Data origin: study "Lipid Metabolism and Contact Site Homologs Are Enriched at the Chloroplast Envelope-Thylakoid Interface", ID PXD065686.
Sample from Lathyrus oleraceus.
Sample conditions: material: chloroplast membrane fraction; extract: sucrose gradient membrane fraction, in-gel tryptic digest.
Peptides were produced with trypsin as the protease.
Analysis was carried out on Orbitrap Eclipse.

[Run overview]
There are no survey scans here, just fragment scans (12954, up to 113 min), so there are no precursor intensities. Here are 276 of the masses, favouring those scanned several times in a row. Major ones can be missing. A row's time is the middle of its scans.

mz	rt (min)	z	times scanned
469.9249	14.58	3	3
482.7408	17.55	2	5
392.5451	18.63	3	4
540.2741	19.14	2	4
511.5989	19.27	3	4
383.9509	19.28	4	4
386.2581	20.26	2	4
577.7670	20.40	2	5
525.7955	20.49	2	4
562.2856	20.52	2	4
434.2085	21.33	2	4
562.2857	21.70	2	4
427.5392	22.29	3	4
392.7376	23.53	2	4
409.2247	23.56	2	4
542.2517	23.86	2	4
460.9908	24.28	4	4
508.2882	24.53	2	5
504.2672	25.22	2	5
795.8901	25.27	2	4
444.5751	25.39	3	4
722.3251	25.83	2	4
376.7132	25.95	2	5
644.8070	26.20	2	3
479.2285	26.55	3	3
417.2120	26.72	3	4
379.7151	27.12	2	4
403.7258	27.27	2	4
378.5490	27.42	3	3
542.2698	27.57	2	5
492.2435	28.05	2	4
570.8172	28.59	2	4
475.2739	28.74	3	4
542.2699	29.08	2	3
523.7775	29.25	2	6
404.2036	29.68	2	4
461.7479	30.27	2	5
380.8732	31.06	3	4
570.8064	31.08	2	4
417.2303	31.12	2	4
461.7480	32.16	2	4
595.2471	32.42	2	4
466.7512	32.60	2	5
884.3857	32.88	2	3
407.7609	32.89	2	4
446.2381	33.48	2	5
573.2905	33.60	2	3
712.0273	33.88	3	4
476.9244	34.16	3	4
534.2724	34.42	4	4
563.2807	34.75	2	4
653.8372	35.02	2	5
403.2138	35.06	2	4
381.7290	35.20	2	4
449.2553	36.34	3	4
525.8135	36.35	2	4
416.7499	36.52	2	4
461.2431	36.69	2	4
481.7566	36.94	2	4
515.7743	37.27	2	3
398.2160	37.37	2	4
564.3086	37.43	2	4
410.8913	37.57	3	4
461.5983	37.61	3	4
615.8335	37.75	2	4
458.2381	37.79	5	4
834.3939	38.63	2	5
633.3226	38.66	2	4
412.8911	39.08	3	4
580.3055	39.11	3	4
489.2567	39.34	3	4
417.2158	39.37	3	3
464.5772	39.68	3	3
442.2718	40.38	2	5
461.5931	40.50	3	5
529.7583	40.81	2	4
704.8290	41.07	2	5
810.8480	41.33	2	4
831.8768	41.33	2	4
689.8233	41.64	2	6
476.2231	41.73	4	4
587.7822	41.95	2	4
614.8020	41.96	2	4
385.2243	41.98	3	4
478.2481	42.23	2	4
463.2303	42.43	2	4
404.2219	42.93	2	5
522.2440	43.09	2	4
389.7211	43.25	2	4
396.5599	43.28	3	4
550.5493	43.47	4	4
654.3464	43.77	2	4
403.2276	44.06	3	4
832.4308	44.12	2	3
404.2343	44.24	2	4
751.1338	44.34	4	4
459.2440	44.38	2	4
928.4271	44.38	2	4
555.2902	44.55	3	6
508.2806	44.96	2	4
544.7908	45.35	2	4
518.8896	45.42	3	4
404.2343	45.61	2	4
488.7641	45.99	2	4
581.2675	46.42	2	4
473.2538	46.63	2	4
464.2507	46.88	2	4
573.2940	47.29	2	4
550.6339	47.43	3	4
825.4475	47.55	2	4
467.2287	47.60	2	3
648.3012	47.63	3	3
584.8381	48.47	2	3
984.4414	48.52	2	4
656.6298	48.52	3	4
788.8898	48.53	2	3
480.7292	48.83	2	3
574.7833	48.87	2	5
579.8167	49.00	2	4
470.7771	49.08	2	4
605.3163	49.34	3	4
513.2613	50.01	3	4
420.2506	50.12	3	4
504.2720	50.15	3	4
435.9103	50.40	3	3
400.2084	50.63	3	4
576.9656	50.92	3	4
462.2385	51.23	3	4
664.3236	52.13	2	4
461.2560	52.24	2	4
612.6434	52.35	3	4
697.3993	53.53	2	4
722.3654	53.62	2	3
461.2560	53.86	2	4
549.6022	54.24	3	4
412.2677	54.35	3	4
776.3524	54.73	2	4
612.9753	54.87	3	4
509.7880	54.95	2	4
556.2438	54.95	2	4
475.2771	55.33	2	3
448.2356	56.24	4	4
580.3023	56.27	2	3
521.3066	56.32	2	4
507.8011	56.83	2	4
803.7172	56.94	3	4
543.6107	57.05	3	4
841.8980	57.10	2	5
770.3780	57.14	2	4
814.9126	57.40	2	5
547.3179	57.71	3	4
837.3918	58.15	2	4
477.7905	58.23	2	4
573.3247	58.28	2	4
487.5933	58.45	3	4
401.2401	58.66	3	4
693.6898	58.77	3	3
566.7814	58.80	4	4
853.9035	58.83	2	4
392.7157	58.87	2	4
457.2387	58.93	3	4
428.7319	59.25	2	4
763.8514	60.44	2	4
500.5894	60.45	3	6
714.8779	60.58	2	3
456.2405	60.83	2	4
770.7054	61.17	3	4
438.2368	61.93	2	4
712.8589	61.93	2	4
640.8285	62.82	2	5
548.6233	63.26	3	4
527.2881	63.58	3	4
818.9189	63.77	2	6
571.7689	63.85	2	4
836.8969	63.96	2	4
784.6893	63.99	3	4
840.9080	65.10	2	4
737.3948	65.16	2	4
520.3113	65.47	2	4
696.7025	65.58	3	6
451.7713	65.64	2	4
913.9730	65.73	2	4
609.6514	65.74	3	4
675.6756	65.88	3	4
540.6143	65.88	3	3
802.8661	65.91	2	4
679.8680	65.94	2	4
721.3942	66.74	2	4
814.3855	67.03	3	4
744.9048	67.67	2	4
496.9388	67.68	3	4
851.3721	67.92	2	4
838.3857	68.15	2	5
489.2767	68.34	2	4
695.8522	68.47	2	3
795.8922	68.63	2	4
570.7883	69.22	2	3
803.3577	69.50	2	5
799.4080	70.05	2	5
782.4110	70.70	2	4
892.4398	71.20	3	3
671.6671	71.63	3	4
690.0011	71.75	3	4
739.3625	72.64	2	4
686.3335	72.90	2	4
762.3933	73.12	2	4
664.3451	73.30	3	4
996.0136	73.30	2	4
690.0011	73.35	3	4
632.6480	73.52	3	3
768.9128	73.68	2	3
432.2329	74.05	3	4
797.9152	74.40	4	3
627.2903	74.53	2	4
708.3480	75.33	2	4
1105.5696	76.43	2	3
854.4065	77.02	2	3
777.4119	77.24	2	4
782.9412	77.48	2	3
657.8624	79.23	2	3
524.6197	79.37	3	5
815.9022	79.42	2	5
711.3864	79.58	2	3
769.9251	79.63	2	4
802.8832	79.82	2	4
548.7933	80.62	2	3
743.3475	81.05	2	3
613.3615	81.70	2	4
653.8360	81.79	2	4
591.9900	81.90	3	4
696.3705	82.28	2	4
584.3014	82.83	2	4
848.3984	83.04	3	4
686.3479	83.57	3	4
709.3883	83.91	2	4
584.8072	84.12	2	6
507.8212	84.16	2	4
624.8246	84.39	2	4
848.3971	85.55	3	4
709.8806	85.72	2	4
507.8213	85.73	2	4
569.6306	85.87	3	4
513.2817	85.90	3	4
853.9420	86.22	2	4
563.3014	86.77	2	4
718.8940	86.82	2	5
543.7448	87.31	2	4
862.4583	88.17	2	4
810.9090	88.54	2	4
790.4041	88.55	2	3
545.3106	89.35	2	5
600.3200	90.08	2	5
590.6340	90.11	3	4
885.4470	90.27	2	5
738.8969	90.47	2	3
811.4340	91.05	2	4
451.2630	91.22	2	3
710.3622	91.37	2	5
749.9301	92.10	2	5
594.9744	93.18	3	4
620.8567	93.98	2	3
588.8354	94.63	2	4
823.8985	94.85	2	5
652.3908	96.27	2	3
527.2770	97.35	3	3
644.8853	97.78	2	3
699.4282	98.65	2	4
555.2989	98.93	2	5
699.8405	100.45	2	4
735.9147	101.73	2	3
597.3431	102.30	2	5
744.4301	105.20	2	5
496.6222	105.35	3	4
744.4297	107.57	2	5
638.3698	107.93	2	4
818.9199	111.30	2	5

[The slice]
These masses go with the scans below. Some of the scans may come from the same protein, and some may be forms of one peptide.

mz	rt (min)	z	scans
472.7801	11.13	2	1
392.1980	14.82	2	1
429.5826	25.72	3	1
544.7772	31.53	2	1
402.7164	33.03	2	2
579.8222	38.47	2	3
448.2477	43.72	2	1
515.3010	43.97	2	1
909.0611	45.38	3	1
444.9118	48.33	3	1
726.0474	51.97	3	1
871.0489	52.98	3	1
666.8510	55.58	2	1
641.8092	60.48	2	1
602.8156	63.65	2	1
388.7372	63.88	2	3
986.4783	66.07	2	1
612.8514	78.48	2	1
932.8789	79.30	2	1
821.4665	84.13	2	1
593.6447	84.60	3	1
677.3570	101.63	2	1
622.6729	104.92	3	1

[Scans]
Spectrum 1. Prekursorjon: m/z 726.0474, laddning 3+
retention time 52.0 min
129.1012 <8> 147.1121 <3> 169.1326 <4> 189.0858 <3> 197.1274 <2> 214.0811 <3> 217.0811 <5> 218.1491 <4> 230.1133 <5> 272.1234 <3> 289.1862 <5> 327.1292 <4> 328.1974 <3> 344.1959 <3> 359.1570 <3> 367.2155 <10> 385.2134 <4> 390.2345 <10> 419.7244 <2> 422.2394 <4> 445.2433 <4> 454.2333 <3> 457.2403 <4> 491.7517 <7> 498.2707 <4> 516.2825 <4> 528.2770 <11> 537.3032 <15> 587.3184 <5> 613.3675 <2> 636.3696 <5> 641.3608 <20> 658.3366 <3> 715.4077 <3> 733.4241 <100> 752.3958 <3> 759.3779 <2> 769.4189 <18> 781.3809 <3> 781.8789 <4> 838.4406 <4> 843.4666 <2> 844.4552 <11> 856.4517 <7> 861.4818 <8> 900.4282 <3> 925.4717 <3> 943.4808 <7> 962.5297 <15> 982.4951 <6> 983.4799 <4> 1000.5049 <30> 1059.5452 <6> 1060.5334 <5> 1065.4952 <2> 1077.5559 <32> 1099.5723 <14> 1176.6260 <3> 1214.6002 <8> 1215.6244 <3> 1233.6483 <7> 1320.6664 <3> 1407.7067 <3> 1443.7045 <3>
Candidates, best first:
- KAQEALQSSGVDTQPVFTAAK	very high, 99%
Protein: Rhodanese domain-containing protein (KIW84_041506, A0A9D5ARN7)
Marked peaks: 147.1121 y1 +K, 218.1491 y2 +A, 289.1862 y3 +A, 390.2345 y4 +T, 537.3032 y5 +F, 636.3696 y6 +V, 733.4241 y7 +P, 367.2155 y7++, 861.4818 y8 +Q, 962.5297 y9 +T, 1077.5559 y10 +D, 1176.6260 y11 +V, 1233.6483 y12 +G, 1320.6664 y13 +S, 1407.7067 y14 +S, 328.1974 b3 +KAQ, 457.2403 b4 +E, 528.2770 b5 +A, 641.3608 b6 +L, 769.4189 b7 +Q, 385.2134 b7++, 856.4517 b8 +S, 943.4808 b9 +S, 1000.5049 b10 +G, 1099.5723 b11 +V, 1214.6002 b12 +D, 1443.7045 b14 +TQ, 129.1012 y1-H2O, 715.4077 y7-H2O, 843.4666 y8-H2O, 844.4552 y8-NH3, 422.2394 y8-H2O++, 1059.5452 y10-H2O, 1060.5334 y10-NH3, 1215.6244 y12-H2O, 759.3779 y15-H2O++, 752.3958 b7-NH3, 838.4406 b8-H2O, 419.7244 b8-H2O++, 925.4717 b9-H2O, 982.4951 b10-H2O, 983.4799 b10-NH3, 491.7517 b10-H2O++, 613.3675 a6, 169.1326 int(PV-CO), 189.0858 int(DT-CO), 197.1274 int(PV), 217.0811 int(DT), 230.1133 int(TQ), 272.1234 int(GVD), 344.1959 int(PVF), 359.1570 int(SGVD), 445.2433 int(PVFT), 516.2825 int(PVFTA), 587.3184 int(PVFTAA)

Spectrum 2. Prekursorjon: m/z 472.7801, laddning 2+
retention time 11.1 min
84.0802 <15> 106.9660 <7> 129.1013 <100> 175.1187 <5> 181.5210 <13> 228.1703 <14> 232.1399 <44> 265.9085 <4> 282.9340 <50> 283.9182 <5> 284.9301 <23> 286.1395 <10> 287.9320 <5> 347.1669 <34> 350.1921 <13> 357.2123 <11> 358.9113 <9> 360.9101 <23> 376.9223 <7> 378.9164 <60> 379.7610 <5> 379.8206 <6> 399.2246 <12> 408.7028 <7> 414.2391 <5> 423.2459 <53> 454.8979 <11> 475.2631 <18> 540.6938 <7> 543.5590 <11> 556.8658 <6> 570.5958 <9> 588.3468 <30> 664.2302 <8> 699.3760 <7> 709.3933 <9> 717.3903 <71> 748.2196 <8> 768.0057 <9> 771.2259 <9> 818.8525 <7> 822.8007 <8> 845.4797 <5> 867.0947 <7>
Candidates, best first:
- VKEIKN(deam)GR	moderate, 75%
- VKELKN(deam)GR	very low, 20%
Mass alone cannot separate the I and L versions.
Protein: Chlorophyll a-b binding protein AB80, chloroplastic (AB80, P07371) (or a close relative)
Marked peaks for the leading candidate: 175.1187 y1 +R, 232.1399 y2 +G, 347.1669 y3 +N(deam), 475.2631 y4 +K, 588.3468 y5 +I, 717.3903 y6 +E, 845.4797 y7 +K, 423.2459 y7++, 228.1703 b2 +VK, 357.2123 b3 +E, 699.3760 y6-H2O, 350.1921 y6-H2O++, 414.2391 y7-H2O++, 84.0802 imm(K-NH3)

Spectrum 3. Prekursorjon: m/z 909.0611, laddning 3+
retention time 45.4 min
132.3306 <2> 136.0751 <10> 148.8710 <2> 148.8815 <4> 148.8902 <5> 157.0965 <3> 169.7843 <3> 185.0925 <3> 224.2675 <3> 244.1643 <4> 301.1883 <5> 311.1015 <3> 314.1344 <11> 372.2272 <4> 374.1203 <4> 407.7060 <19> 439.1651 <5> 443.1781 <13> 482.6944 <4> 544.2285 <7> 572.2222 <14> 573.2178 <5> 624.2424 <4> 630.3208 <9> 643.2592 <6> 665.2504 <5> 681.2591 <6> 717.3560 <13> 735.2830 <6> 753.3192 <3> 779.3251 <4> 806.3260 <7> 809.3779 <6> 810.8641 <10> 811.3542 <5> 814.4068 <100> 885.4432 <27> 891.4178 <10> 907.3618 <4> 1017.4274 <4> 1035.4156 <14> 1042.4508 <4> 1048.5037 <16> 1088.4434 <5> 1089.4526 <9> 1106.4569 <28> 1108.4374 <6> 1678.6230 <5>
Candidates, best first:
- M(ox)YQGGAGPEGAAPTDEEYAPSGGSGAGPK	very high, 99%
Protein: Mediator of RNA polymerase II transcription subunit 37c (KIW84_031828, A0A9D4XTA7)
Marked peaks: 244.1643 y2 +PK, 301.1883 y3 +G, 372.2272 y4 +A, 630.3208 y8, 717.3560 y9 +S, 814.4068 y10 +P, 407.7060 y10++, 885.4432 y11 +A, 1048.5037 y12 +Y, 311.1015 b2 +M(ox)Y, 439.1651 b3 +Q, 624.2424 b6 +GGA, 681.2591 b7 +G, 907.3618 b9 +PE, 1035.4156 b11 +GA, 1106.4569 b12 +A, 753.3192 y16-NH3++, 1042.4508 y23-H2O++, 1017.4274 b11-H2O, 1088.4434 b12-H2O, 157.0965 int(PS-CO), 185.0925 int(PS), 314.1344 int(PTD), 374.1203 int(DEE), 443.1781 int(PTDE), 572.2222 int(PTDEE), 735.2830 int(PTDEEY), 136.0751 imm(Y)

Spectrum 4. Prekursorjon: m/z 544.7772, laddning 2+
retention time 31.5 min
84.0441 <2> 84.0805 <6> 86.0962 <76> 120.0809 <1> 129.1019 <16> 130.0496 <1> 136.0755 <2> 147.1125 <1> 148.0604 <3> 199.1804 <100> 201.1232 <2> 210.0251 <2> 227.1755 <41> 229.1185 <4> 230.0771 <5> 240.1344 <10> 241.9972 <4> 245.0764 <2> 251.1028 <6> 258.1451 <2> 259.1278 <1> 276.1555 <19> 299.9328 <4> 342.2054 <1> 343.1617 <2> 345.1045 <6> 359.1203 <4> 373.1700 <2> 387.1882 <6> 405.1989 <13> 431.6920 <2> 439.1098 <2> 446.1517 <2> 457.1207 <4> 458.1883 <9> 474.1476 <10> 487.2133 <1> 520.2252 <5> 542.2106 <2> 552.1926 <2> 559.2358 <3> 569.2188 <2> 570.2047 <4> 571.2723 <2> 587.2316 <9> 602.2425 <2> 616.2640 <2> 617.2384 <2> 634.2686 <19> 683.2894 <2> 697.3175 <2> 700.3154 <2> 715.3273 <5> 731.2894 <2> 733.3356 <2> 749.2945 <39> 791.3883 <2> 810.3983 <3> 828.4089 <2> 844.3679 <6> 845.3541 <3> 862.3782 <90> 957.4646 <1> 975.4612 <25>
Candidates, best first:
- ILIDNDEKE	very high, 99%
Protein: Adenine nucleotide transporter bt1 (KIW84_051024, A0A9D4WKY1)
Marked peaks: 148.0604 y1 +E, 276.1555 y2 +K, 405.1989 y3 +E, 520.2252 y4 +D, 634.2686 y5 +N, 749.2945 y6 +D, 862.3782 y7 +I, 431.6920 y7++, 975.4612 y8 +L, 227.1755 b2 +IL, 130.0496 y1-H2O, 258.1451 y2-H2O, 259.1278 y2-NH3, 387.1882 y3-H2O, 617.2384 y5-NH3, 731.2894 y6-H2O, 844.3679 y7-H2O, 845.3541 y7-NH3, 199.1804 a2, 201.1232 int(ID-CO), 229.1185 int(ID), 230.0771 int(DN), 245.0764 int(DE), 342.2054 int(LID), 343.1617 int(IDN), 345.1045 int(DND), 359.1203 int(NDE), 373.1700 int(DEK), 458.1883 int(IDND), 474.1476 int(DNDE), 487.2133 int(NDEK), 84.0441 imm(E-H2O), 84.0805 imm(K-NH3), 86.0962 imm(L/I)

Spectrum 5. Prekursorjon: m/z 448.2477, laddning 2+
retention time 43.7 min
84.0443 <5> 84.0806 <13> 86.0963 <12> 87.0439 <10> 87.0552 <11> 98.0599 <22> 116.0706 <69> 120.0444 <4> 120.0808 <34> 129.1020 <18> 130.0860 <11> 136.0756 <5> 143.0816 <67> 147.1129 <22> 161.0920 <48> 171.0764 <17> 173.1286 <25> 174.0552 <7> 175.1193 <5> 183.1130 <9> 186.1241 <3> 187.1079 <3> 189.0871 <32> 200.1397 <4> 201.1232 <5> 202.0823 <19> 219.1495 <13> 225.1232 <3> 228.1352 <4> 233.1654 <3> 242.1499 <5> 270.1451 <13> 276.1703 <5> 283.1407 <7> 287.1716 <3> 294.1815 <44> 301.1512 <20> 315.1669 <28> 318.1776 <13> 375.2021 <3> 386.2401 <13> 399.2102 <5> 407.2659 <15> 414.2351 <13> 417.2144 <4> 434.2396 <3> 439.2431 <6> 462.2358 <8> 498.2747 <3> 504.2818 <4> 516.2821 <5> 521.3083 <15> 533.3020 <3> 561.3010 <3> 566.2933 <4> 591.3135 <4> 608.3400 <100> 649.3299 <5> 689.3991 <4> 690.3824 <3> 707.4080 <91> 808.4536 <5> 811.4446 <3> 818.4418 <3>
Candidates, best first:
- STVSNLFK	very high, 99%
Protein: HMA domain-containing protein (KIW84_031001, A0A9D5AWY6)
Marked peaks: 147.1129 y1 +K, 294.1815 y2 +F, 407.2659 y3 +L, 521.3083 y4 +N, 608.3400 y5 +S, 707.4080 y6 +V, 808.4536 y7 +T, 189.0871 b2 +ST, 129.1020 y1-H2O, 130.0860 y1-NH3, 276.1703 y2-H2O, 504.2818 y4-NH3, 591.3135 y5-NH3, 689.3991 y6-H2O, 690.3824 y6-NH3, 171.0764 b2-H2O, 270.1451 b3-H2O, 161.0920 a2, 439.2431 p-H2O++, 173.1286 int(TV-CO), 183.1130 int(TV-H2O), 187.1079 int(VS), 200.1397 int(NL-CO), 201.1232 int(TV), 202.0823 int(SN), 228.1352 int(NL), 283.1407 int(VSN-H2O), 301.1512 int(VSN), 315.1669 int(SNL), 375.2021 int(NLF), 414.2351 int(VSNL), 462.2358 int(SNLF), 84.0806 imm(K-NH3), 86.0963 imm(L/I), 87.0552 imm(N), 120.0808 imm(F)

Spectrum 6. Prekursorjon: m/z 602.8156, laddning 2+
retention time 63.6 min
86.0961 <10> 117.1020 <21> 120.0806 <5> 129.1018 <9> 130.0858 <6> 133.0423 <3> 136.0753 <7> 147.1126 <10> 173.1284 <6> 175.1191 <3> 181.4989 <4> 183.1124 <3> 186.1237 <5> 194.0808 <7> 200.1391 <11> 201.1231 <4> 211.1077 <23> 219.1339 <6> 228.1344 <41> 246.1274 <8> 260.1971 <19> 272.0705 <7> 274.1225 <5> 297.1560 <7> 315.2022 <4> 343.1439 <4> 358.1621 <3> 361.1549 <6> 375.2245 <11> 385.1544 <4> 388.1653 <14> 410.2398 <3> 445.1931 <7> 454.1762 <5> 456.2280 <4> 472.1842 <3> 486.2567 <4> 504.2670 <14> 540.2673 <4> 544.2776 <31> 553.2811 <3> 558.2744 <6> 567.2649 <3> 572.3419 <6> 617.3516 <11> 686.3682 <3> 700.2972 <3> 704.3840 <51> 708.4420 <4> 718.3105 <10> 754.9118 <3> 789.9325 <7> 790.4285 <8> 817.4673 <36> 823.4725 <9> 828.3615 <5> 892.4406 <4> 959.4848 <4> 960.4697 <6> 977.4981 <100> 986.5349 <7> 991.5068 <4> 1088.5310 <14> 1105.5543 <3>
Candidates, best first:
- VQC(cam)LSLEDLK	very high, 99%
Protein: Lipocalin/cytosolic fatty-acid binding domain-containing protein (KIW84_020379, A0A9D4YAG4)
Marked peaks: 147.1126 y1 +K, 260.1971 y2 +L, 375.2245 y3 +D, 504.2670 y4 +E, 617.3516 y5 +L, 704.3840 y6 +S, 817.4673 y7 +L, 977.4981 y8 +C(cam), 1105.5543 y9 +Q, 553.2811 y9++, 228.1344 b2 +VQ, 388.1653 b3 +C(cam), 129.1018 y1-H2O, 130.0858 y1-NH3, 486.2567 y4-H2O, 686.3682 y6-H2O, 959.4848 y8-H2O, 960.4697 y8-NH3, 1088.5310 y9-NH3, 544.2776 y9-H2O++, 211.1077 b2-NH3, 200.1391 a2, 173.1284 int(LS-CO), 183.1124 int(LS-H2O), 201.1231 int(LS), 246.1274 int(C(cam)L-CO), 274.1225 int(C(cam)L), 343.1439 int(C(cam)LS-H2O), 358.1621 int(LED), 361.1549 int(C(cam)LS), 445.1931 int(SLED), 86.0961 imm(L/I), 133.0423 imm(C(cam))

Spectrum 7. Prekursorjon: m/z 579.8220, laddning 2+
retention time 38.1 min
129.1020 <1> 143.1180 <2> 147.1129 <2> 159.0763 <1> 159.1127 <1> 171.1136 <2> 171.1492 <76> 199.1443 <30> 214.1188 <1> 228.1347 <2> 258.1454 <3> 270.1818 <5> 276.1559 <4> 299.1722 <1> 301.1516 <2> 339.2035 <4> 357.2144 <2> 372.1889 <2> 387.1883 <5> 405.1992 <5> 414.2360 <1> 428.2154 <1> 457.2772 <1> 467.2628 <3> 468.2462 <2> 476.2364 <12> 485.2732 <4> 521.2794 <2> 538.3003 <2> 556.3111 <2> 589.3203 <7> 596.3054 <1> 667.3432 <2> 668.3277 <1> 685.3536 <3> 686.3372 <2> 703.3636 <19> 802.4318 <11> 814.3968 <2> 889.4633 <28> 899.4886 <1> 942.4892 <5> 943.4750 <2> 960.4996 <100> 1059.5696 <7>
Candidates, best first:
- VVASVNLAEEK	very high, 99%
Protein: Outer envelope pore protein 24, chloroplastic (OEP24, O49929)
Marked peaks: 147.1129 y1 +K, 276.1559 y2 +E, 405.1992 y3 +E, 476.2364 y4 +A, 589.3203 y5 +L, 703.3636 y6 +N, 802.4318 y7 +V, 889.4633 y8 +S, 960.4996 y9 +A, 1059.5696 y10 +V, 199.1443 b2 +VV, 270.1818 b3 +A, 357.2144 b4 +S, 129.1020 y1-H2O, 258.1454 y2-H2O, 387.1883 y3-H2O, 685.3536 y6-H2O, 686.3372 y6-NH3, 942.4892 y9-H2O, 943.4750 y9-NH3, 521.2794 y10-H2O++, 339.2035 b4-H2O, 171.1492 a2, 143.1180 int(VA-CO), 159.0763 int(AS), 171.1136 int(VA), 214.1188 int(VN), 228.1347 int(NL), 299.1722 int(NLA), 301.1516 int(SVN), 372.1889 int(ASVN), 414.2360 int(SVNL), 428.2154 int(NLAE)

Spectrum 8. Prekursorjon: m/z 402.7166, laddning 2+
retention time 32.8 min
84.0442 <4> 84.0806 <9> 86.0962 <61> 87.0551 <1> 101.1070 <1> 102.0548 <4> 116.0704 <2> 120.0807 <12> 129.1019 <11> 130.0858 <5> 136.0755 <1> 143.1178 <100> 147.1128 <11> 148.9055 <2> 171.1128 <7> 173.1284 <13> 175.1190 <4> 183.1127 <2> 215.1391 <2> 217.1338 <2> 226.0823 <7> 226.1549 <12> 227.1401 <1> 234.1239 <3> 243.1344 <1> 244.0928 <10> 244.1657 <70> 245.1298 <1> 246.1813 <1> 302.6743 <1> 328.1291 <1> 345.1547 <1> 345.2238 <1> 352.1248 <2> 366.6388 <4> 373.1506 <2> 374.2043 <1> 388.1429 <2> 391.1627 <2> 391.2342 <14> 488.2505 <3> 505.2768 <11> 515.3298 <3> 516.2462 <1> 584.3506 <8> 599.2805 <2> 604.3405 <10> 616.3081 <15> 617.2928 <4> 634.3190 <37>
Candidates, best first:
- GLENFPK	very high, 99%
Protein: Protein Ycf2 (ycf2, A0A0F6NGE9)
Marked peaks: 147.1128 y1 +K, 244.1657 y2 +P, 391.2342 y3 +F, 505.2768 y4 +N, 634.3190 y5 +E, 374.2043 y6++ +L, 171.1128 b2 +GL, 129.1019 y1-H2O, 130.0858 y1-NH3, 226.1549 y2-H2O, 227.1401 y2-NH3, 488.2505 y4-NH3, 616.3081 y5-H2O, 617.2928 y5-NH3, 143.1178 a2, 215.1391 int(LE-CO), 217.1338 int(FP-CO), 226.0823 int(EN-H2O), 243.1344 int(LE), 244.0928 int(EN), 245.1298 int(FP), 373.1506 int(ENF-H2O), 391.1627 int(ENF), 84.0442 imm(E-H2O), 84.0806 imm(K-NH3), 86.0962 imm(L/I), 87.0551 imm(N), 101.1070 imm(K), 102.0548 imm(E), 120.0807 imm(F)

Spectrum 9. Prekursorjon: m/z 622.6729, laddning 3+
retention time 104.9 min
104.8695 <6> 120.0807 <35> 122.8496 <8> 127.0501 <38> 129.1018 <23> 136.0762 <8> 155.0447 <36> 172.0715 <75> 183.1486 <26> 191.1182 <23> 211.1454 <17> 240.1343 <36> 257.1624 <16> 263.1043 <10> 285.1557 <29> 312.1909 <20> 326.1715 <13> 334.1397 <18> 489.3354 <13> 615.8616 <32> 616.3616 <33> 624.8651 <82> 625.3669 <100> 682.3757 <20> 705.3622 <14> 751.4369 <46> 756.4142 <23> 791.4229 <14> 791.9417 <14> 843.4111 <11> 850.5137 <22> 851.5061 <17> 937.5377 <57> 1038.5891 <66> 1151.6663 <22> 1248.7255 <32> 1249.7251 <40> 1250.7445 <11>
Candidates, best first:
- GNIAFDPLTSVFDTLKK	very high, 99%
Protein: Lipocalin/cytosolic fatty-acid binding domain-containing protein (KIW84_020379, A0A9D4YAG4)
Marked peaks: 489.3354 y4, 751.4369 y6 +FD, 850.5137 y7 +V, 937.5377 y8 +S, 1038.5891 y9 +T, 1151.6663 y10 +L, 1248.7255 y11 +P, 624.8651 y11++, 682.3757 y12++ +D, 791.4229 y14++ +AF, 172.0715 b2 +GN, 285.1557 b3 +I, 129.1018 y1-H2O, 615.8616 y11-H2O++, 616.3616 y11-NH3++, 155.0447 b2-NH3, 257.1624 a3, 183.1486 int(PL-CO), 211.1454 int(PL), 263.1043 int(FD), 312.1909 int(PLT), 326.1715 int(DPL), 334.1397 int(AFD), 120.0807 imm(F), 625.3669 y11++ isotope, 1249.7251 y11 isotope

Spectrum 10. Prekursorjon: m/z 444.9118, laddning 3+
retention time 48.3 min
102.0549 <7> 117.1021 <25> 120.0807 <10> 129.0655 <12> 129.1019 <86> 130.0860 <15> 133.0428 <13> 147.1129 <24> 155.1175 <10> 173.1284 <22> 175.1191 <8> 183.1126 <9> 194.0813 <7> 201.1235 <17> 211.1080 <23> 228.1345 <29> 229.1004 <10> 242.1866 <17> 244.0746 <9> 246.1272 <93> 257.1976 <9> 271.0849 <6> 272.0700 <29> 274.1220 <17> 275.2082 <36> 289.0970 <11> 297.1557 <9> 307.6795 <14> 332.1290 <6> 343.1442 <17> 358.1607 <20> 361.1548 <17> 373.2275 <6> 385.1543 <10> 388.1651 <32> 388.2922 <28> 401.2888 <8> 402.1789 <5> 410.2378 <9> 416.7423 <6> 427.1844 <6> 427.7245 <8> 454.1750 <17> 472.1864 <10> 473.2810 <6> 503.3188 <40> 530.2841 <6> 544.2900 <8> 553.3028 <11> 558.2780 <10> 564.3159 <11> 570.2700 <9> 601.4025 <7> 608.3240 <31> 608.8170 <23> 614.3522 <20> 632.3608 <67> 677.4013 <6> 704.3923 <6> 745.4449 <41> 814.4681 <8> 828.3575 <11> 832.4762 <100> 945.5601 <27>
Against scan 6, the neutral mass is about 128.10 Da heavier. Recurring here: scan 6's b2, b3 and y1. Moved by the same mass: scan 6's y2 to 388.2922 (y3 here), y3 to 503.3188 (y4 here), y4 to 632.3608 (y5 here), y5 to 745.4449 (y6 here), y6 to 832.4762 (y7 here).
Candidates, best first:
- VQC(cam)LSLEDLKK	very high, 99%
Protein: Lipocalin/cytosolic fatty-acid binding domain-containing protein (KIW84_020379, A0A9D4YAG4)
Marked peaks: 147.1129 y1 +K, 275.2082 y2 +K, 388.2922 y3 +L, 503.3188 y4 +D, 632.3608 y5 +E, 745.4449 y6 +L, 373.2275 y6++, 832.4762 y7 +S, 416.7423 y7++, 945.5601 y8 +L, 473.2810 y8++, 553.3028 y9++ +C(cam), 228.1345 b2 +VQ, 388.1651 b3 +C(cam), 129.1019 y1-H2O, 130.0860 y1-NH3, 257.1976 y2-H2O, 614.3522 y5-H2O, 307.6795 y5-H2O++, 814.4681 y7-H2O, 544.2900 y9-H2O++, 608.3240 y10-H2O++, 608.8170 y10-NH3++, 211.1080 b2-NH3, 570.2700 b5-H2O, 173.1284 int(LS-CO), 183.1126 int(LS-H2O), 201.1235 int(LS), 242.1866 int(LK), 246.1272 int(C(cam)L-CO), 274.1220 int(C(cam)L), 289.0970 int(QC(cam)), 343.1442 int(C(cam)LS-H2O), 358.1607 int(LED), 361.1548 int(C(cam)LS), 402.1789 int(QC(cam)L), 102.0549 imm(E), 133.0428 imm(C(cam))

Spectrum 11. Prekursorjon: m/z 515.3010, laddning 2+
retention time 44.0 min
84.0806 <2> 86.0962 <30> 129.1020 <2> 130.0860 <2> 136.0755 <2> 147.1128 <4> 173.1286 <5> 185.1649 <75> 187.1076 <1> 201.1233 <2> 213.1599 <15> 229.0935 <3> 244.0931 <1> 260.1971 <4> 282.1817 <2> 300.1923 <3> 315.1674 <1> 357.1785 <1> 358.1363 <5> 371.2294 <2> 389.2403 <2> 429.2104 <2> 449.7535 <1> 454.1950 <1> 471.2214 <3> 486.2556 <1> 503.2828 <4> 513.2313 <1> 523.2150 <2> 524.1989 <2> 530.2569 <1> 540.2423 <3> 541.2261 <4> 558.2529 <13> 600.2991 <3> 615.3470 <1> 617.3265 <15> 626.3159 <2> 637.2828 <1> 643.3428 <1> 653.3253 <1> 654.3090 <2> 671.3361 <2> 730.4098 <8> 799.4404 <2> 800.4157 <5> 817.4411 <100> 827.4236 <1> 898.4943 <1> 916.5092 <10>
Candidates, best first:
- LVSLNNEIK	very high, 99%
Protein: Protein Ycf2 (ycf2, A0A0F6NGE9)
Marked peaks: 147.1128 y1 +K, 260.1971 y2 +I, 389.2403 y3 +E, 503.2828 y4 +N, 617.3265 y5 +N, 730.4098 y6 +L, 817.4411 y7 +S, 916.5092 y8 +V, 213.1599 b2 +LV, 300.1923 b3 +S, 129.1020 y1-H2O, 130.0860 y1-NH3, 371.2294 y3-H2O, 486.2556 y4-NH3, 600.2991 y5-NH3, 800.4157 y7-NH3, 898.4943 y8-H2O, 449.7535 y8-H2O++, 282.1817 b3-H2O, 185.1649 a2, 173.1286 int(SL-CO), 187.1076 int(VS), 201.1233 int(SL), 229.0935 int(NN), 244.0931 int(NE), 315.1674 int(SLN), 357.1785 int(NEI), 358.1363 int(NNE), 429.2104 int(SLNN), 471.2214 int(LNNE), 84.0806 imm(K-NH3), 86.0962 imm(L/I)

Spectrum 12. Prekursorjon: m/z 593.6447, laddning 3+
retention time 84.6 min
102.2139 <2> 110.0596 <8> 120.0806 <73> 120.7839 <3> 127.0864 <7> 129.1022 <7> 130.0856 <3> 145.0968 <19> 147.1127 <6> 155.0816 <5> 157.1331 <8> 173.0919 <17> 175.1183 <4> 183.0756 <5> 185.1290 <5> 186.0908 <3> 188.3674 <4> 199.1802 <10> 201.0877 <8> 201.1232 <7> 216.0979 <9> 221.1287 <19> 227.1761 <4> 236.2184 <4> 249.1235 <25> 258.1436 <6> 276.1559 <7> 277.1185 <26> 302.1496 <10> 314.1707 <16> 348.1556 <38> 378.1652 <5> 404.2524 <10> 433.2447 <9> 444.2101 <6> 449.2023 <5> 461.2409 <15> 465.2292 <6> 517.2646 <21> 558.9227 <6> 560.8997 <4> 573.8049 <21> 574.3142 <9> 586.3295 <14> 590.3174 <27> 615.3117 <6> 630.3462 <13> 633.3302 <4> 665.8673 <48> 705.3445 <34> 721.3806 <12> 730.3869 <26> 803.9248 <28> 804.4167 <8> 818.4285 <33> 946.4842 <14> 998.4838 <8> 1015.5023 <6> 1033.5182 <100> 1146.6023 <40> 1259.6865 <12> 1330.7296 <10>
Candidates, best first:
- ATFEALISQLDGEKEK	very high, 99%
Protein: ATP-dependent zinc metalloprotease FTSH 12 (KIW84_044279, A0A9D4XHG0)
Marked peaks: 147.1127 y1 +K, 276.1559 y2 +E, 404.2524 y3 +K, 590.3174 y5 +GE, 705.3445 y6 +D, 818.4285 y7 +L, 946.4842 y8 +Q, 1033.5182 y9 +S, 517.2646 y9++, 1146.6023 y10 +I, 573.8049 y10++, 1259.6865 y11 +L, 630.3462 y11++, 1330.7296 y12 +A, 665.8673 y12++, 730.3869 y13++ +E, 803.9248 y14++ +F, 173.0919 b2 +AT, 449.2023 b4 +FE, 633.3302 b6 +AL, 129.1022 y1-H2O, 130.0856 y1-NH3, 258.1436 y2-H2O, 465.2292 y8-NH3++, 1015.5023 y9-H2O, 721.3806 y13-H2O++, 155.0816 b2-H2O, 302.1496 b3-H2O, 615.3117 b6-H2O, 145.0968 a2, 157.1331 int(AL-CO), 183.0756 int(EA-H2O), 185.1290 int(AL), 199.1802 int(LI-CO), 201.0877 int(EA), 201.1232 int(IS), 216.0979 int(SQ), 221.1287 int(TF-CO), 227.1761 int(LI), 249.1235 int(TF), 277.1185 int(FE), 314.1707 int(EAL), 348.1556 int(FEA), 378.1652 int(TFE), 444.2101 int(SQLD), 461.2409 int(FEAL), 120.0806 imm(F)

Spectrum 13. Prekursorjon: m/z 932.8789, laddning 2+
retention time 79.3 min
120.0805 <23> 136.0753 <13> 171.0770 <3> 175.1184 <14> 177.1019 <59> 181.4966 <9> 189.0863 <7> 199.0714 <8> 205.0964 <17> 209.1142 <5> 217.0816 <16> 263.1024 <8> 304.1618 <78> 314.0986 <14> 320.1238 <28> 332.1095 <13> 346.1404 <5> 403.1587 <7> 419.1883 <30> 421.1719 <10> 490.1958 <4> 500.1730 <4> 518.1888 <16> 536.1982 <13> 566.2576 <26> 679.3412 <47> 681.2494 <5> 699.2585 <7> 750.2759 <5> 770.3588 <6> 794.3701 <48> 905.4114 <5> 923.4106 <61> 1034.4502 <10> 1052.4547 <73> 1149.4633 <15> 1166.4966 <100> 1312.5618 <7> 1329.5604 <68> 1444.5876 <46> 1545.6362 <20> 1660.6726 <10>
Candidates, best first:
- GFDTDYNEEDLFDER	very high, 99%
Protein: Protein Ycf2 (ycf2, A0A0F6NGE9)
Marked peaks: 175.1184 y1 +R, 304.1618 y2 +E, 419.1883 y3 +D, 566.2576 y4 +F, 679.3412 y5 +L, 794.3701 y6 +D, 923.4106 y7 +E, 1052.4547 y8 +E, 1166.4966 y9 +N, 1329.5604 y10 +Y, 1444.5876 y11 +D, 1545.6362 y12 +T, 1660.6726 y13 +D, 205.0964 b2 +GF, 320.1238 b3 +D, 421.1719 b4 +T, 536.1982 b5 +D, 699.2585 b6 +Y, 1034.4502 y8-H2O, 1149.4633 y9-NH3, 403.1587 b4-H2O, 518.1888 b5-H2O, 681.2494 b6-H2O, 177.1019 a2, 189.0863 int(DT-CO), 199.0714 int(DT-H2O), 217.0816 int(DT), 263.1024 int(FD), 314.0986 int(DTD-H2O), 332.1095 int(DTD), 120.0805 imm(F), 136.0753 imm(Y)

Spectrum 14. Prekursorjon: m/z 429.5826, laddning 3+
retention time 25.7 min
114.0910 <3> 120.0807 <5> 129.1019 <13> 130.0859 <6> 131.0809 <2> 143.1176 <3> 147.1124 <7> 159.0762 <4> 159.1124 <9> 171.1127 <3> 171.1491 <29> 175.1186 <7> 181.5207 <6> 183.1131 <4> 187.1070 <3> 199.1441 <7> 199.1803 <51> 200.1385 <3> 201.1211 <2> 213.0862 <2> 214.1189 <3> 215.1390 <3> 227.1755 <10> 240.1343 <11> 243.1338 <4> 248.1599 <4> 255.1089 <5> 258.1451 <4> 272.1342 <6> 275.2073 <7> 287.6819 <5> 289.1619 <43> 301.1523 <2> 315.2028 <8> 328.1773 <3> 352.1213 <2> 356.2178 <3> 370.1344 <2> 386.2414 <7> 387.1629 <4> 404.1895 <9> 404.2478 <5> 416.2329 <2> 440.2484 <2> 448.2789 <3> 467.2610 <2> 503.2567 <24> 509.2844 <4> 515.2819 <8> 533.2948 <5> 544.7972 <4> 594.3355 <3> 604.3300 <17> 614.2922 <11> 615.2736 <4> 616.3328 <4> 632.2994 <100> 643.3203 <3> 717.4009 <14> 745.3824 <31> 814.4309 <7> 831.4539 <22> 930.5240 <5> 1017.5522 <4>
Against scan 7, the neutral mass is about 128.10 Da heavier. Shared peaks include that scan's b2 and y1. Shifted by that mass: scan 7's y2 to 404.2478 (y3 here), y3 to 533.2948 (y4 here), y4 to 604.3300 (y5 here), y5 to 717.4009 (y6 here), y6 to 831.4539 (y7 here).
Candidates, best first:
- VVASVNLAEEKK	very high, 99%
Protein: Outer envelope pore protein 24, chloroplastic (OEP24, O49929)
Marked peaks: 147.1124 y1 +K, 275.2073 y2 +K, 404.2478 y3 +E, 533.2948 y4 +E, 604.3300 y5 +A, 717.4009 y6 +L, 831.4539 y7 +N, 416.2329 y7++, 930.5240 y8 +V, 1017.5522 y9 +S, 509.2844 y9++, 544.7972 y10++ +A, 594.3355 y11++ +V, 199.1441 b2 +VV, 129.1019 y1-H2O, 130.0859 y1-NH3, 386.2414 y3-H2O, 515.2819 y4-H2O, 258.1451 y4-H2O++, 814.4309 y7-NH3, 171.1491 a2, 301.1523 int(SVN)
Looks chimeric with: LLEVDNR [z=2] - 175.1186 y1, 227.1755 b2, 289.1619 y2, 356.2178 b3, 404.1895 y3, 503.2567 y4, 632.2994 y5, 745.3824 y6

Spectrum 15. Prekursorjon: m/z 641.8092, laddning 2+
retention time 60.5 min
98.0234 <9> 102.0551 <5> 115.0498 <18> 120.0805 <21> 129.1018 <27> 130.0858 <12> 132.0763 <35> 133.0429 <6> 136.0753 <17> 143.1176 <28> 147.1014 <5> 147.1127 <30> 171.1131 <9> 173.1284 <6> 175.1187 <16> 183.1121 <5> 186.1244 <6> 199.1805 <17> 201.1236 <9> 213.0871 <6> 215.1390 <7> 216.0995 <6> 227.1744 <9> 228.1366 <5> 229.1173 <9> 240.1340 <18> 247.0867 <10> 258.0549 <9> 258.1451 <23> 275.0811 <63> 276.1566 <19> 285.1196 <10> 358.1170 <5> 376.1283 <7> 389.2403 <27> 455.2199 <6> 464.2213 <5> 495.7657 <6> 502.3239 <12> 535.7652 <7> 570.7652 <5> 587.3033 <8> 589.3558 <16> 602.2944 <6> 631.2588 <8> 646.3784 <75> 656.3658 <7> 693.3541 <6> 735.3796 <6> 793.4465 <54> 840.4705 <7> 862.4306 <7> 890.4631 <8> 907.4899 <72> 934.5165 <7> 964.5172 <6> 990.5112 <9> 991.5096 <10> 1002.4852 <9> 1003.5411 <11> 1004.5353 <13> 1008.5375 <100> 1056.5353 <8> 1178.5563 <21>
Candidates, best first:
- NC(cam)TNFGSLLEK	very high, 99%
Protein: Uncharacterized protein (KIW84_045338, A0A9D4XKH6)
Marked peaks: 147.1127 y1 +K, 276.1566 y2 +E, 389.2403 y3 +L, 502.3239 y4 +L, 589.3558 y5 +S, 646.3784 y6 +G, 793.4465 y7 +F, 907.4899 y8 +N, 1008.5375 y9 +T, 275.0811 b2 +NC(cam), 376.1283 b3 +T, 129.1018 y1-H2O, 130.0858 y1-NH3, 258.1451 y2-H2O, 890.4631 y8-NH3, 991.5096 y9-NH3, 495.7657 y9-H2O++, 258.0549 b2-NH3, 358.1170 b3-H2O, 247.0867 a2, 173.1284 int(SL-CO), 183.1121 int(SL-H2O), 199.1805 int(LL-CO), 201.1236 int(SL), 216.0995 int(TN), 227.1744 int(LL), 102.0551 imm(E), 120.0805 imm(F), 133.0429 imm(C(cam))

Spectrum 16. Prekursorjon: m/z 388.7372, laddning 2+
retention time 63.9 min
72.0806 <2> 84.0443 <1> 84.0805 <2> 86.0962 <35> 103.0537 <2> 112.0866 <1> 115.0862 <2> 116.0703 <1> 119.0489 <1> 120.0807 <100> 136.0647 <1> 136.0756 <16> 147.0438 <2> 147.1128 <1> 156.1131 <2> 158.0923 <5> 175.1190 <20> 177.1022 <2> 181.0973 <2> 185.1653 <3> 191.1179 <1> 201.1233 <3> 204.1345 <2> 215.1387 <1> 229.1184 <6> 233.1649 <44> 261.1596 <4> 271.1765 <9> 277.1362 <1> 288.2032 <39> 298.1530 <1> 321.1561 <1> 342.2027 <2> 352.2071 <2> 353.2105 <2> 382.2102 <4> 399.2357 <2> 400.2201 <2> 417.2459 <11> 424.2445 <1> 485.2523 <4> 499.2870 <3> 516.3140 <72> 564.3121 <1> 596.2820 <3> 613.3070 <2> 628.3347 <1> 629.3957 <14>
Candidates, best first:
- FIGQIAK	low, 60%
Marked peaks: 147.1128 y1 +K, 516.3140 y5, 629.3957 y6 +I, 261.1596 b2 +FI, 201.1233 y2-NH3, 499.2870 y5-NH3, 233.1649 a2, 84.0443 imm(Q-NH3), 84.0805 imm(K-NH3), 86.0962 imm(L/I), 120.0807 imm(F)

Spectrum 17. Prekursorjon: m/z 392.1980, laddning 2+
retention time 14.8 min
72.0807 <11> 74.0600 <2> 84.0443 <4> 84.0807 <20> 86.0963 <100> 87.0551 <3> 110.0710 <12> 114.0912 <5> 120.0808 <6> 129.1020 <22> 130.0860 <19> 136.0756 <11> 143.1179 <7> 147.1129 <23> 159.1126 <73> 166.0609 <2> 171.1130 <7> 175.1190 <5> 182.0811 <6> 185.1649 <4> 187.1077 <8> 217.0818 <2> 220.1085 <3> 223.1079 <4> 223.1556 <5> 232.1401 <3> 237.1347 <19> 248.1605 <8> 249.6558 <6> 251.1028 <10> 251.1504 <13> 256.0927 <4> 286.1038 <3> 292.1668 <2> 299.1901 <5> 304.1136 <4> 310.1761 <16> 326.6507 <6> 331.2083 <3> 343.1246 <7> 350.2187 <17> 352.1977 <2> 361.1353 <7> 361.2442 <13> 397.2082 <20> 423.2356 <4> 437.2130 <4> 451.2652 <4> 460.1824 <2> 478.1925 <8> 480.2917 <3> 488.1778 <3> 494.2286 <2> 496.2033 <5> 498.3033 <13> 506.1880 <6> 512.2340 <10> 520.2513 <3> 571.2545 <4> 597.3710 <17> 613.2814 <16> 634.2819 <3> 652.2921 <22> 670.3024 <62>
Candidates, best first:
- LGTDSYK	very high, 99%
Protein: Rhodanese domain-containing protein (KIW84_041506, A0A9D5ARN7)
Marked peaks: 147.1129 y1 +K, 310.1761 y2 +Y, 397.2082 y3 +S, 512.2340 y4 +D, 613.2814 y5 +T, 670.3024 y6 +G, 171.1130 b2 +LG, 129.1020 y1-H2O, 130.0860 y1-NH3, 292.1668 y2-H2O, 494.2286 y4-H2O, 652.2921 y6-H2O, 326.6507 y6-H2O++, 143.1179 a2, 217.0818 int(TD), 223.1079 int(SY-CO), 251.1028 int(SY), 286.1038 int(TDS-H2O), 304.1136 int(TDS), 361.1353 int(GTDS), 74.0600 imm(T), 84.0807 imm(K-NH3), 86.0963 imm(L/I), 136.0756 imm(Y)

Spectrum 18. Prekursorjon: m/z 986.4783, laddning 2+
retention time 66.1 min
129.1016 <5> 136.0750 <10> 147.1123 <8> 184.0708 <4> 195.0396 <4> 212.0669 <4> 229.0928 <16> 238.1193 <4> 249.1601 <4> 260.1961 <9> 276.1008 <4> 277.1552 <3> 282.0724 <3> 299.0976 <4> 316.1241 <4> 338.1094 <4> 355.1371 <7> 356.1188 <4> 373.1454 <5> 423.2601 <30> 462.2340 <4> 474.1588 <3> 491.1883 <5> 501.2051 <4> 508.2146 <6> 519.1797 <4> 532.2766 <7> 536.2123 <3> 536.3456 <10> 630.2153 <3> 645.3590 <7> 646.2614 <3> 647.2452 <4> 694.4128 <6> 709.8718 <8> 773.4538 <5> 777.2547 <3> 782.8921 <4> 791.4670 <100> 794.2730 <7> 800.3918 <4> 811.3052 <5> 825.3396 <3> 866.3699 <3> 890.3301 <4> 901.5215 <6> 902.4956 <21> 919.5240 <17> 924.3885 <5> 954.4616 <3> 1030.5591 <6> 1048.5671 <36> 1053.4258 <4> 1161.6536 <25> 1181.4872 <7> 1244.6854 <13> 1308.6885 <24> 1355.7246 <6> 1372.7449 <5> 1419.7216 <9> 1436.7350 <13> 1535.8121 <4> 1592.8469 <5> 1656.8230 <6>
Candidates, best first:
- NNSGYQM(ox)IEQPGTIYLK	very high, 99%
Protein: Protein Ycf2 (ycf2, A0A0F6NGE9)
Marked peaks: 147.1123 y1 +K, 260.1961 y2 +L, 423.2601 y3 +Y, 536.3456 y4 +I, 694.4128 y6 +GT, 791.4670 y7 +P, 919.5240 y8 +Q, 1048.5671 y9 +E, 1161.6536 y10 +I, 1308.6885 y11 +M(ox), 1436.7350 y12 +Q, 1656.8230 y14 +GY, 229.0928 b2 +NN, 316.1241 b3 +S, 373.1454 b4 +G, 536.2123 b5 +Y, 811.3052 b7 +QM(ox), 924.3885 b8 +I, 1053.4258 b9 +E, 1181.4872 b10 +Q, 129.1016 y1-H2O, 773.4538 y7-H2O, 901.5215 y8-H2O, 902.4956 y8-NH3, 1030.5591 y9-H2O, 1244.6854 y11-CH4SO, 1372.7449 y12-CH4SO, 1419.7216 y12-NH3, 709.8718 y12-H2O++, 1535.8121 y13-CH4SO, 212.0669 b2-NH3, 299.0976 b3-NH3, 355.1371 b4-H2O, 356.1188 b4-NH3, 519.1797 b5-NH3, 646.2614 b6-H2O, 647.2452 b6-NH3, 794.2730 b7-NH3, 508.2146 a5, 249.1601 int(IY-CO), 276.1008 int(QM(ox)), 277.1552 int(IY), 532.2766 int(PGTIY), 645.3590 int(PGTIYL), 136.0750 imm(Y)

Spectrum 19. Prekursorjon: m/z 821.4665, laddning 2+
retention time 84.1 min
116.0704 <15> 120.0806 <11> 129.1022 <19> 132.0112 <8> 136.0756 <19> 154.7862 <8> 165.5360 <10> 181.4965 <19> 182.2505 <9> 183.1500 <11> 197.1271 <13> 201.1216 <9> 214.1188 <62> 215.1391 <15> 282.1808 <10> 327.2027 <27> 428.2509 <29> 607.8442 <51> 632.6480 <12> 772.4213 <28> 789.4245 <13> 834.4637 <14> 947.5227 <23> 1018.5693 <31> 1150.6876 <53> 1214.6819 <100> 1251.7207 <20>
Candidates, best first:
- VNLTPVALM(ox)EGVALAK	high, 90%
Protein: Glutathione reductase, chloroplastic/mitochondrial (GR, P27456)
Marked peaks: 947.5227 y9, 1018.5693 y10 +A, 1214.6819 y12 +PV, 607.8442 y12++, 214.1188 b2 +VN, 327.2027 b3 +L, 428.2509 b4 +T, 129.1022 y1-H2O, 201.1216 y2-NH3, 1150.6876 y12-CH4SO, 197.1271 int(PV), 215.1391 int(LT)

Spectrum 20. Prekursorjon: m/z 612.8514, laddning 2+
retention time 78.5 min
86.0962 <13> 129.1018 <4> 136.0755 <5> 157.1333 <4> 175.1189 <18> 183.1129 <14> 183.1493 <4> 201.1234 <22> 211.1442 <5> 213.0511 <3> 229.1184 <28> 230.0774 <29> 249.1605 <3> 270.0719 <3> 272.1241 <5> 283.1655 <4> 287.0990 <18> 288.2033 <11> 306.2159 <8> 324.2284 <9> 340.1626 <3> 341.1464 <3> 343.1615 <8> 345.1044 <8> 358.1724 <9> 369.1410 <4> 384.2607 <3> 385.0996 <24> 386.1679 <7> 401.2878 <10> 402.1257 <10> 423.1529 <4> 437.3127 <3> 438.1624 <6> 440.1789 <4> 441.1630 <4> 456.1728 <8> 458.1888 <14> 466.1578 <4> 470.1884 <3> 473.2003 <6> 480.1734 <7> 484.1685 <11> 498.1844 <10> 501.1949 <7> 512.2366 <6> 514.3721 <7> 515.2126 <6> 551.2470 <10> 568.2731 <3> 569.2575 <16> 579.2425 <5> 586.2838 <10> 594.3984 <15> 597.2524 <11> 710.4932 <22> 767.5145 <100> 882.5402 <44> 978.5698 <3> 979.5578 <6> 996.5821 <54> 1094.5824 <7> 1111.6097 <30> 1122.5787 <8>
Candidates, best first:
- LDNDGVPLLLR	very high, 99%
Protein: Protein Ycf2 (ycf2, A0A0F6NGE9)
Marked peaks: 175.1189 y1 +R, 288.2033 y2 +L, 401.2878 y3 +L, 514.3721 y4 +L, 306.2159 y5++ +P, 710.4932 y6 +V, 767.5145 y7 +G, 384.2607 y7++, 882.5402 y8 +D, 996.5821 y9 +N, 1111.6097 y10 +D, 229.1184 b2 +LD, 343.1615 b3 +N, 458.1888 b4 +D, 515.2126 b5 +G, 594.3984 y5-NH3, 978.5698 y9-H2O, 979.5578 y9-NH3, 1094.5824 y10-NH3, 440.1789 b4-H2O, 441.1630 b4-NH3, 498.1844 b5-NH3, 597.2524 b6-NH3, 201.1234 a2, 183.1493 int(PL-CO), 211.1442 int(PL), 230.0774 int(DN), 272.1241 int(DGV), 287.0990 int(NDG), 324.2284 int(PLL), 345.1044 int(DND), 386.1679 int(NDGV), 402.1257 int(DNDG), 437.3127 int(PLLL), 86.0962 imm(L/I)

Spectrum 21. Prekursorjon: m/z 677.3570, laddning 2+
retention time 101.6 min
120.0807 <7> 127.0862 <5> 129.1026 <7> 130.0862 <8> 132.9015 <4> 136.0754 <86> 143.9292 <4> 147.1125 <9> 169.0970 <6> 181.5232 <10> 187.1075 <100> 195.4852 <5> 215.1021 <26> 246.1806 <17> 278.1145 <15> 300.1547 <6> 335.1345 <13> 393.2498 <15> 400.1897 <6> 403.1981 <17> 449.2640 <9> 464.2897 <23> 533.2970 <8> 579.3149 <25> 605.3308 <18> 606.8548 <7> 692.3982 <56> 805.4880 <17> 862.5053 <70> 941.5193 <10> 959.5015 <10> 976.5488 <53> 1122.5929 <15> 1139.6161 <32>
Candidates, best first:
- DVYNGLLDAFVK	very high, 99%
Protein: a variant or close relative of Adenine nucleotide transporter bt1 (KIW84_051024, A0A9D4WKY1)
Marked peaks: 147.1125 y1 +K, 246.1806 y2 +V, 393.2498 y3 +F, 464.2897 y4 +A, 579.3149 y5 +D, 692.3982 y6 +L, 805.4880 y7 +L, 862.5053 y8 +G, 976.5488 y9 +N, 1139.6161 y10 +Y, 215.1021 b2 +DV, 129.1026 y1-H2O, 130.0862 y1-NH3, 959.5015 y9-NH3, 1122.5929 y10-NH3, 187.1075 a2, 278.1145 int(YN), 300.1547 int(LDA), 335.1345 int(YNG), 120.0807 imm(F), 136.0754 imm(Y)

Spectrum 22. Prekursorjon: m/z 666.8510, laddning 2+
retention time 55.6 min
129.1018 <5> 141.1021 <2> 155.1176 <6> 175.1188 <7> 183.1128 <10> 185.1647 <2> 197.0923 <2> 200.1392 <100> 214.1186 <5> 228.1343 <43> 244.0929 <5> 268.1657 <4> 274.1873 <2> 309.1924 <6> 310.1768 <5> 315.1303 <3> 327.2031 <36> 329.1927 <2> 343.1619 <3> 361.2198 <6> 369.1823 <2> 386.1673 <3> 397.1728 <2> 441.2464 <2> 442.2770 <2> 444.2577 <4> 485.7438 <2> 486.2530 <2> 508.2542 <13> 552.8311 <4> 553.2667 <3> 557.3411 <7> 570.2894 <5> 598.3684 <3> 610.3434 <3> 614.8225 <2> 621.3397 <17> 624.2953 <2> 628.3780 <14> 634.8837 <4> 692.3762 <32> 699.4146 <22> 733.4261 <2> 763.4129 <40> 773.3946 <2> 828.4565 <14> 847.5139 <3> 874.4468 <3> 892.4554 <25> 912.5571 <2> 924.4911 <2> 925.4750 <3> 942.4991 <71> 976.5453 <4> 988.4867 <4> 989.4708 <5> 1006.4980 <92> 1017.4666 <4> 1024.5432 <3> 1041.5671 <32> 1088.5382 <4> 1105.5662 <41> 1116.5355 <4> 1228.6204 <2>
Candidates, best first:
- NLVNEAAIM(ox)SVR	very high, 99%
Protein: ATP-dependent zinc metalloprotease FTSH 12 (KIW84_044279, A0A9D4XHG0)
Marked peaks: 175.1188 y1 +R, 274.1873 y2 +V, 361.2198 y3 +S, 508.2542 y4 +M(ox), 621.3397 y5 +I, 692.3762 y6 +A, 763.4129 y7 +A, 892.4554 y8 +E, 1006.4980 y9 +N, 1105.5662 y10 +V, 228.1343 b2 +NL, 327.2031 b3 +V, 441.2464 b4 +N, 570.2894 b5 +E, 444.2577 y4-CH4SO, 557.3411 y5-CH4SO, 628.3780 y6-CH4SO, 699.4146 y7-CH4SO, 828.4565 y8-CH4SO, 874.4468 y8-H2O, 942.4991 y9-CH4SO, 988.4867 y9-H2O, 989.4708 y9-NH3, 1041.5671 y10-CH4SO, 1088.5382 y10-NH3, 309.1924 b3-H2O, 310.1768 b3-NH3, 553.2667 b5-NH3, 624.2953 b6-NH3, 200.1392 a2, 214.1186 int(VN), 244.0929 int(NE), 315.1303 int(NEA), 343.1619 int(VNE), 386.1673 int(NEAA)

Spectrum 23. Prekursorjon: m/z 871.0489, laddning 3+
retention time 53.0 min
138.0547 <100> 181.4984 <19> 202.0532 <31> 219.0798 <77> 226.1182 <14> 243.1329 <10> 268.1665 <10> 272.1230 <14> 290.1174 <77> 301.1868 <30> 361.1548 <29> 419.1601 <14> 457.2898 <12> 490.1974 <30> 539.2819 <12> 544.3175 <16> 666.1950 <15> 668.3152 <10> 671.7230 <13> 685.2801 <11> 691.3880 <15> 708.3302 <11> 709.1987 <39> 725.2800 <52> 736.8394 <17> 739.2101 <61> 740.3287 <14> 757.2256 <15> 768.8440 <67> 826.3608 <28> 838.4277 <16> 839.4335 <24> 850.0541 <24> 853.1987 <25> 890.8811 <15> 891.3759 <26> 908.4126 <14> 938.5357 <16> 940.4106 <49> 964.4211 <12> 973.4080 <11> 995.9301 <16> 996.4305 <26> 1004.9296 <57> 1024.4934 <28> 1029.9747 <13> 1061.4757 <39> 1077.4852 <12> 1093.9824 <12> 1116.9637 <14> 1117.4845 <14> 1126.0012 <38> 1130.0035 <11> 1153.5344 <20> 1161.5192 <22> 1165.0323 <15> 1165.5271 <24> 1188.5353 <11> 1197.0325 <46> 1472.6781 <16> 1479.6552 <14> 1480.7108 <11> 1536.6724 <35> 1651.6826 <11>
Candidates, best first:
- AM(ox)AAEIEVEDGPNDEGEM(ox)FSRPGK	very high, 99%
Protein: Cytochrome c domain-containing protein (KIW84_012175, A0A9D5GVW0)
Marked peaks: 301.1868 y3 +PGK, 457.2898 y4 +R, 544.3175 y5 +S, 691.3880 y6 +F, 838.4277 y7 +M(ox), 1024.4934 y9 +GE, 1153.5344 y10 +E, 1479.6552 y13 +PND, 740.3287 y13++, 1536.6724 y14 +G, 768.8440 y14++, 1651.6826 y15 +D, 826.3608 y15++, 890.8811 y16++ +E, 940.4106 y17++ +V, 1004.9296 y18++ +E, 1061.4757 y19++ +I, 1126.0012 y20++ +E, 1161.5192 y21++ +A, 1197.0325 y22++ +A, 219.0798 b2 +AM(ox), 290.1174 b3 +A, 361.1548 b4 +A, 490.1974 b5 +E, 708.3302 y13-CH4SO++, 1472.6781 y14-CH4SO, 736.8394 y14-CH4SO++, 908.4126 y17-CH4SO++, 995.9301 y18-H2O++, 996.4305 y18-NH3++, 1117.4845 y20-NH3++, 1165.0323 y22-CH4SO++, 1188.5353 y22-NH3++, 226.1182 b3-CH4SO, 539.2819 b6-CH4SO, 243.1329 int(EI), 272.1230 int(AAE), 419.1601 int(M(ox)AAE), 891.3759 y16++ isotope, 1165.5271 y22-CH4SO++ isotope

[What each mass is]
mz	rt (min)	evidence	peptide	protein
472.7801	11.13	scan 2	VKEIKN(deam)GR (I or L uncertain)	AB80 (or a close relative)
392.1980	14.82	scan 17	LGTDSYK	Rhodanese domain-containing protein (A0A9D5ARN7)
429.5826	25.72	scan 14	VVASVNLAEEKK	OEP24
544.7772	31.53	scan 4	ILIDNDEKE	Adenine nucleotide transporter bt1 (A0A9D4WKY1)
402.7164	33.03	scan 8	GLENFPK	ycf2
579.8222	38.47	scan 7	VVASVNLAEEK	OEP24
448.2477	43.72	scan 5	STVSNLFK	HMA domain-containing protein (A0A9D5AWY6)
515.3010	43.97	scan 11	LVSLNNEIK	ycf2
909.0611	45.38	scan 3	M(ox)YQGGAGPEGAAPTDEEYAPSGGSGAGPK	Mediator of RNA polymerase II transcription subunit 37c (A0A9D4XTA7)
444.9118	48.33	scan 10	VQC(cam)LSLEDLKK	Lipocalin/cytosolic fatty-acid binding domain-containing protein (A0A9D4YAG4)
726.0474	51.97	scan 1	KAQEALQSSGVDTQPVFTAAK	Rhodanese domain-containing protein (A0A9D5ARN7)
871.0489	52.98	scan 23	AM(ox)AAEIEVEDGPNDEGEM(ox)FSRPGK	Cytochrome c domain-containing protein (A0A9D5GVW0)
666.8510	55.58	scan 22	NLVNEAAIM(ox)SVR	ATP-dependent zinc metalloprotease FTSH 12 (A0A9D4XHG0)
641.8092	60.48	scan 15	NC(cam)TNFGSLLEK	Uncharacterized protein (A0A9D4XKH6)
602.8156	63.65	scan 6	VQC(cam)LSLEDLK	Lipocalin/cytosolic fatty-acid binding domain-containing protein (A0A9D4YAG4)
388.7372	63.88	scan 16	FIGQIAK (uncertain)	-
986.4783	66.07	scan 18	NNSGYQM(ox)IEQPGTIYLK	ycf2
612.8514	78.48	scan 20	LDNDGVPLLLR	ycf2
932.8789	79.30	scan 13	GFDTDYNEEDLFDER	ycf2
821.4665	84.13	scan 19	VNLTPVALM(ox)EGVALAK	GR
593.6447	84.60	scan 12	ATFEALISQLDGEKEK	ATP-dependent zinc metalloprotease FTSH 12 (A0A9D4XHG0)
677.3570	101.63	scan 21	DVYNGLLDAFVK	a variant or close relative of Adenine nucleotide transporter bt1 (A0A9D4WKY1)
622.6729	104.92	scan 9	GNIAFDPLTSVFDTLKK	Lipocalin/cytosolic fatty-acid binding domain-containing protein (A0A9D4YAG4)

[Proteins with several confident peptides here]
- Scans 1 and 17: 2 peptides of Rhodanese domain-containing protein (KIW84_041506, A0A9D5ARN7). These scans cover residues 133-153 and 347-353 of its 389 residues.
- Scans 4 and 21: 2 peptides of Adenine nucleotide transporter bt1 (KIW84_051024, A0A9D4WKY1) or of its close relatives.
- Scans 6, 9 and 10: 3 peptides of Lipocalin/cytosolic fatty-acid binding domain-containing protein (KIW84_020379, A0A9D4YAG4). These scans cover residues 176-186 and 308-324 of its 331 residues.
- Scans 7 and 14: 2 peptides of Outer envelope pore protein 24, chloroplastic (OEP24, O49929). These scans cover residues 188-199 of its 213 residues.
- Scans 8, 11, 13, 18 and 20: 5 peptides of Protein Ycf2 (ycf2, A0A0F6NGE9). These scans cover residues 1068-1084, 1183-1204, 1554-1564 and 1814-1822 of its 1822 residues.
- Scans 12 and 22: 2 peptides of ATP-dependent zinc metalloprotease FTSH 12 (KIW84_044279, A0A9D4XHG0). These scans cover residues 591-606 and 690-701 of its 990 residues.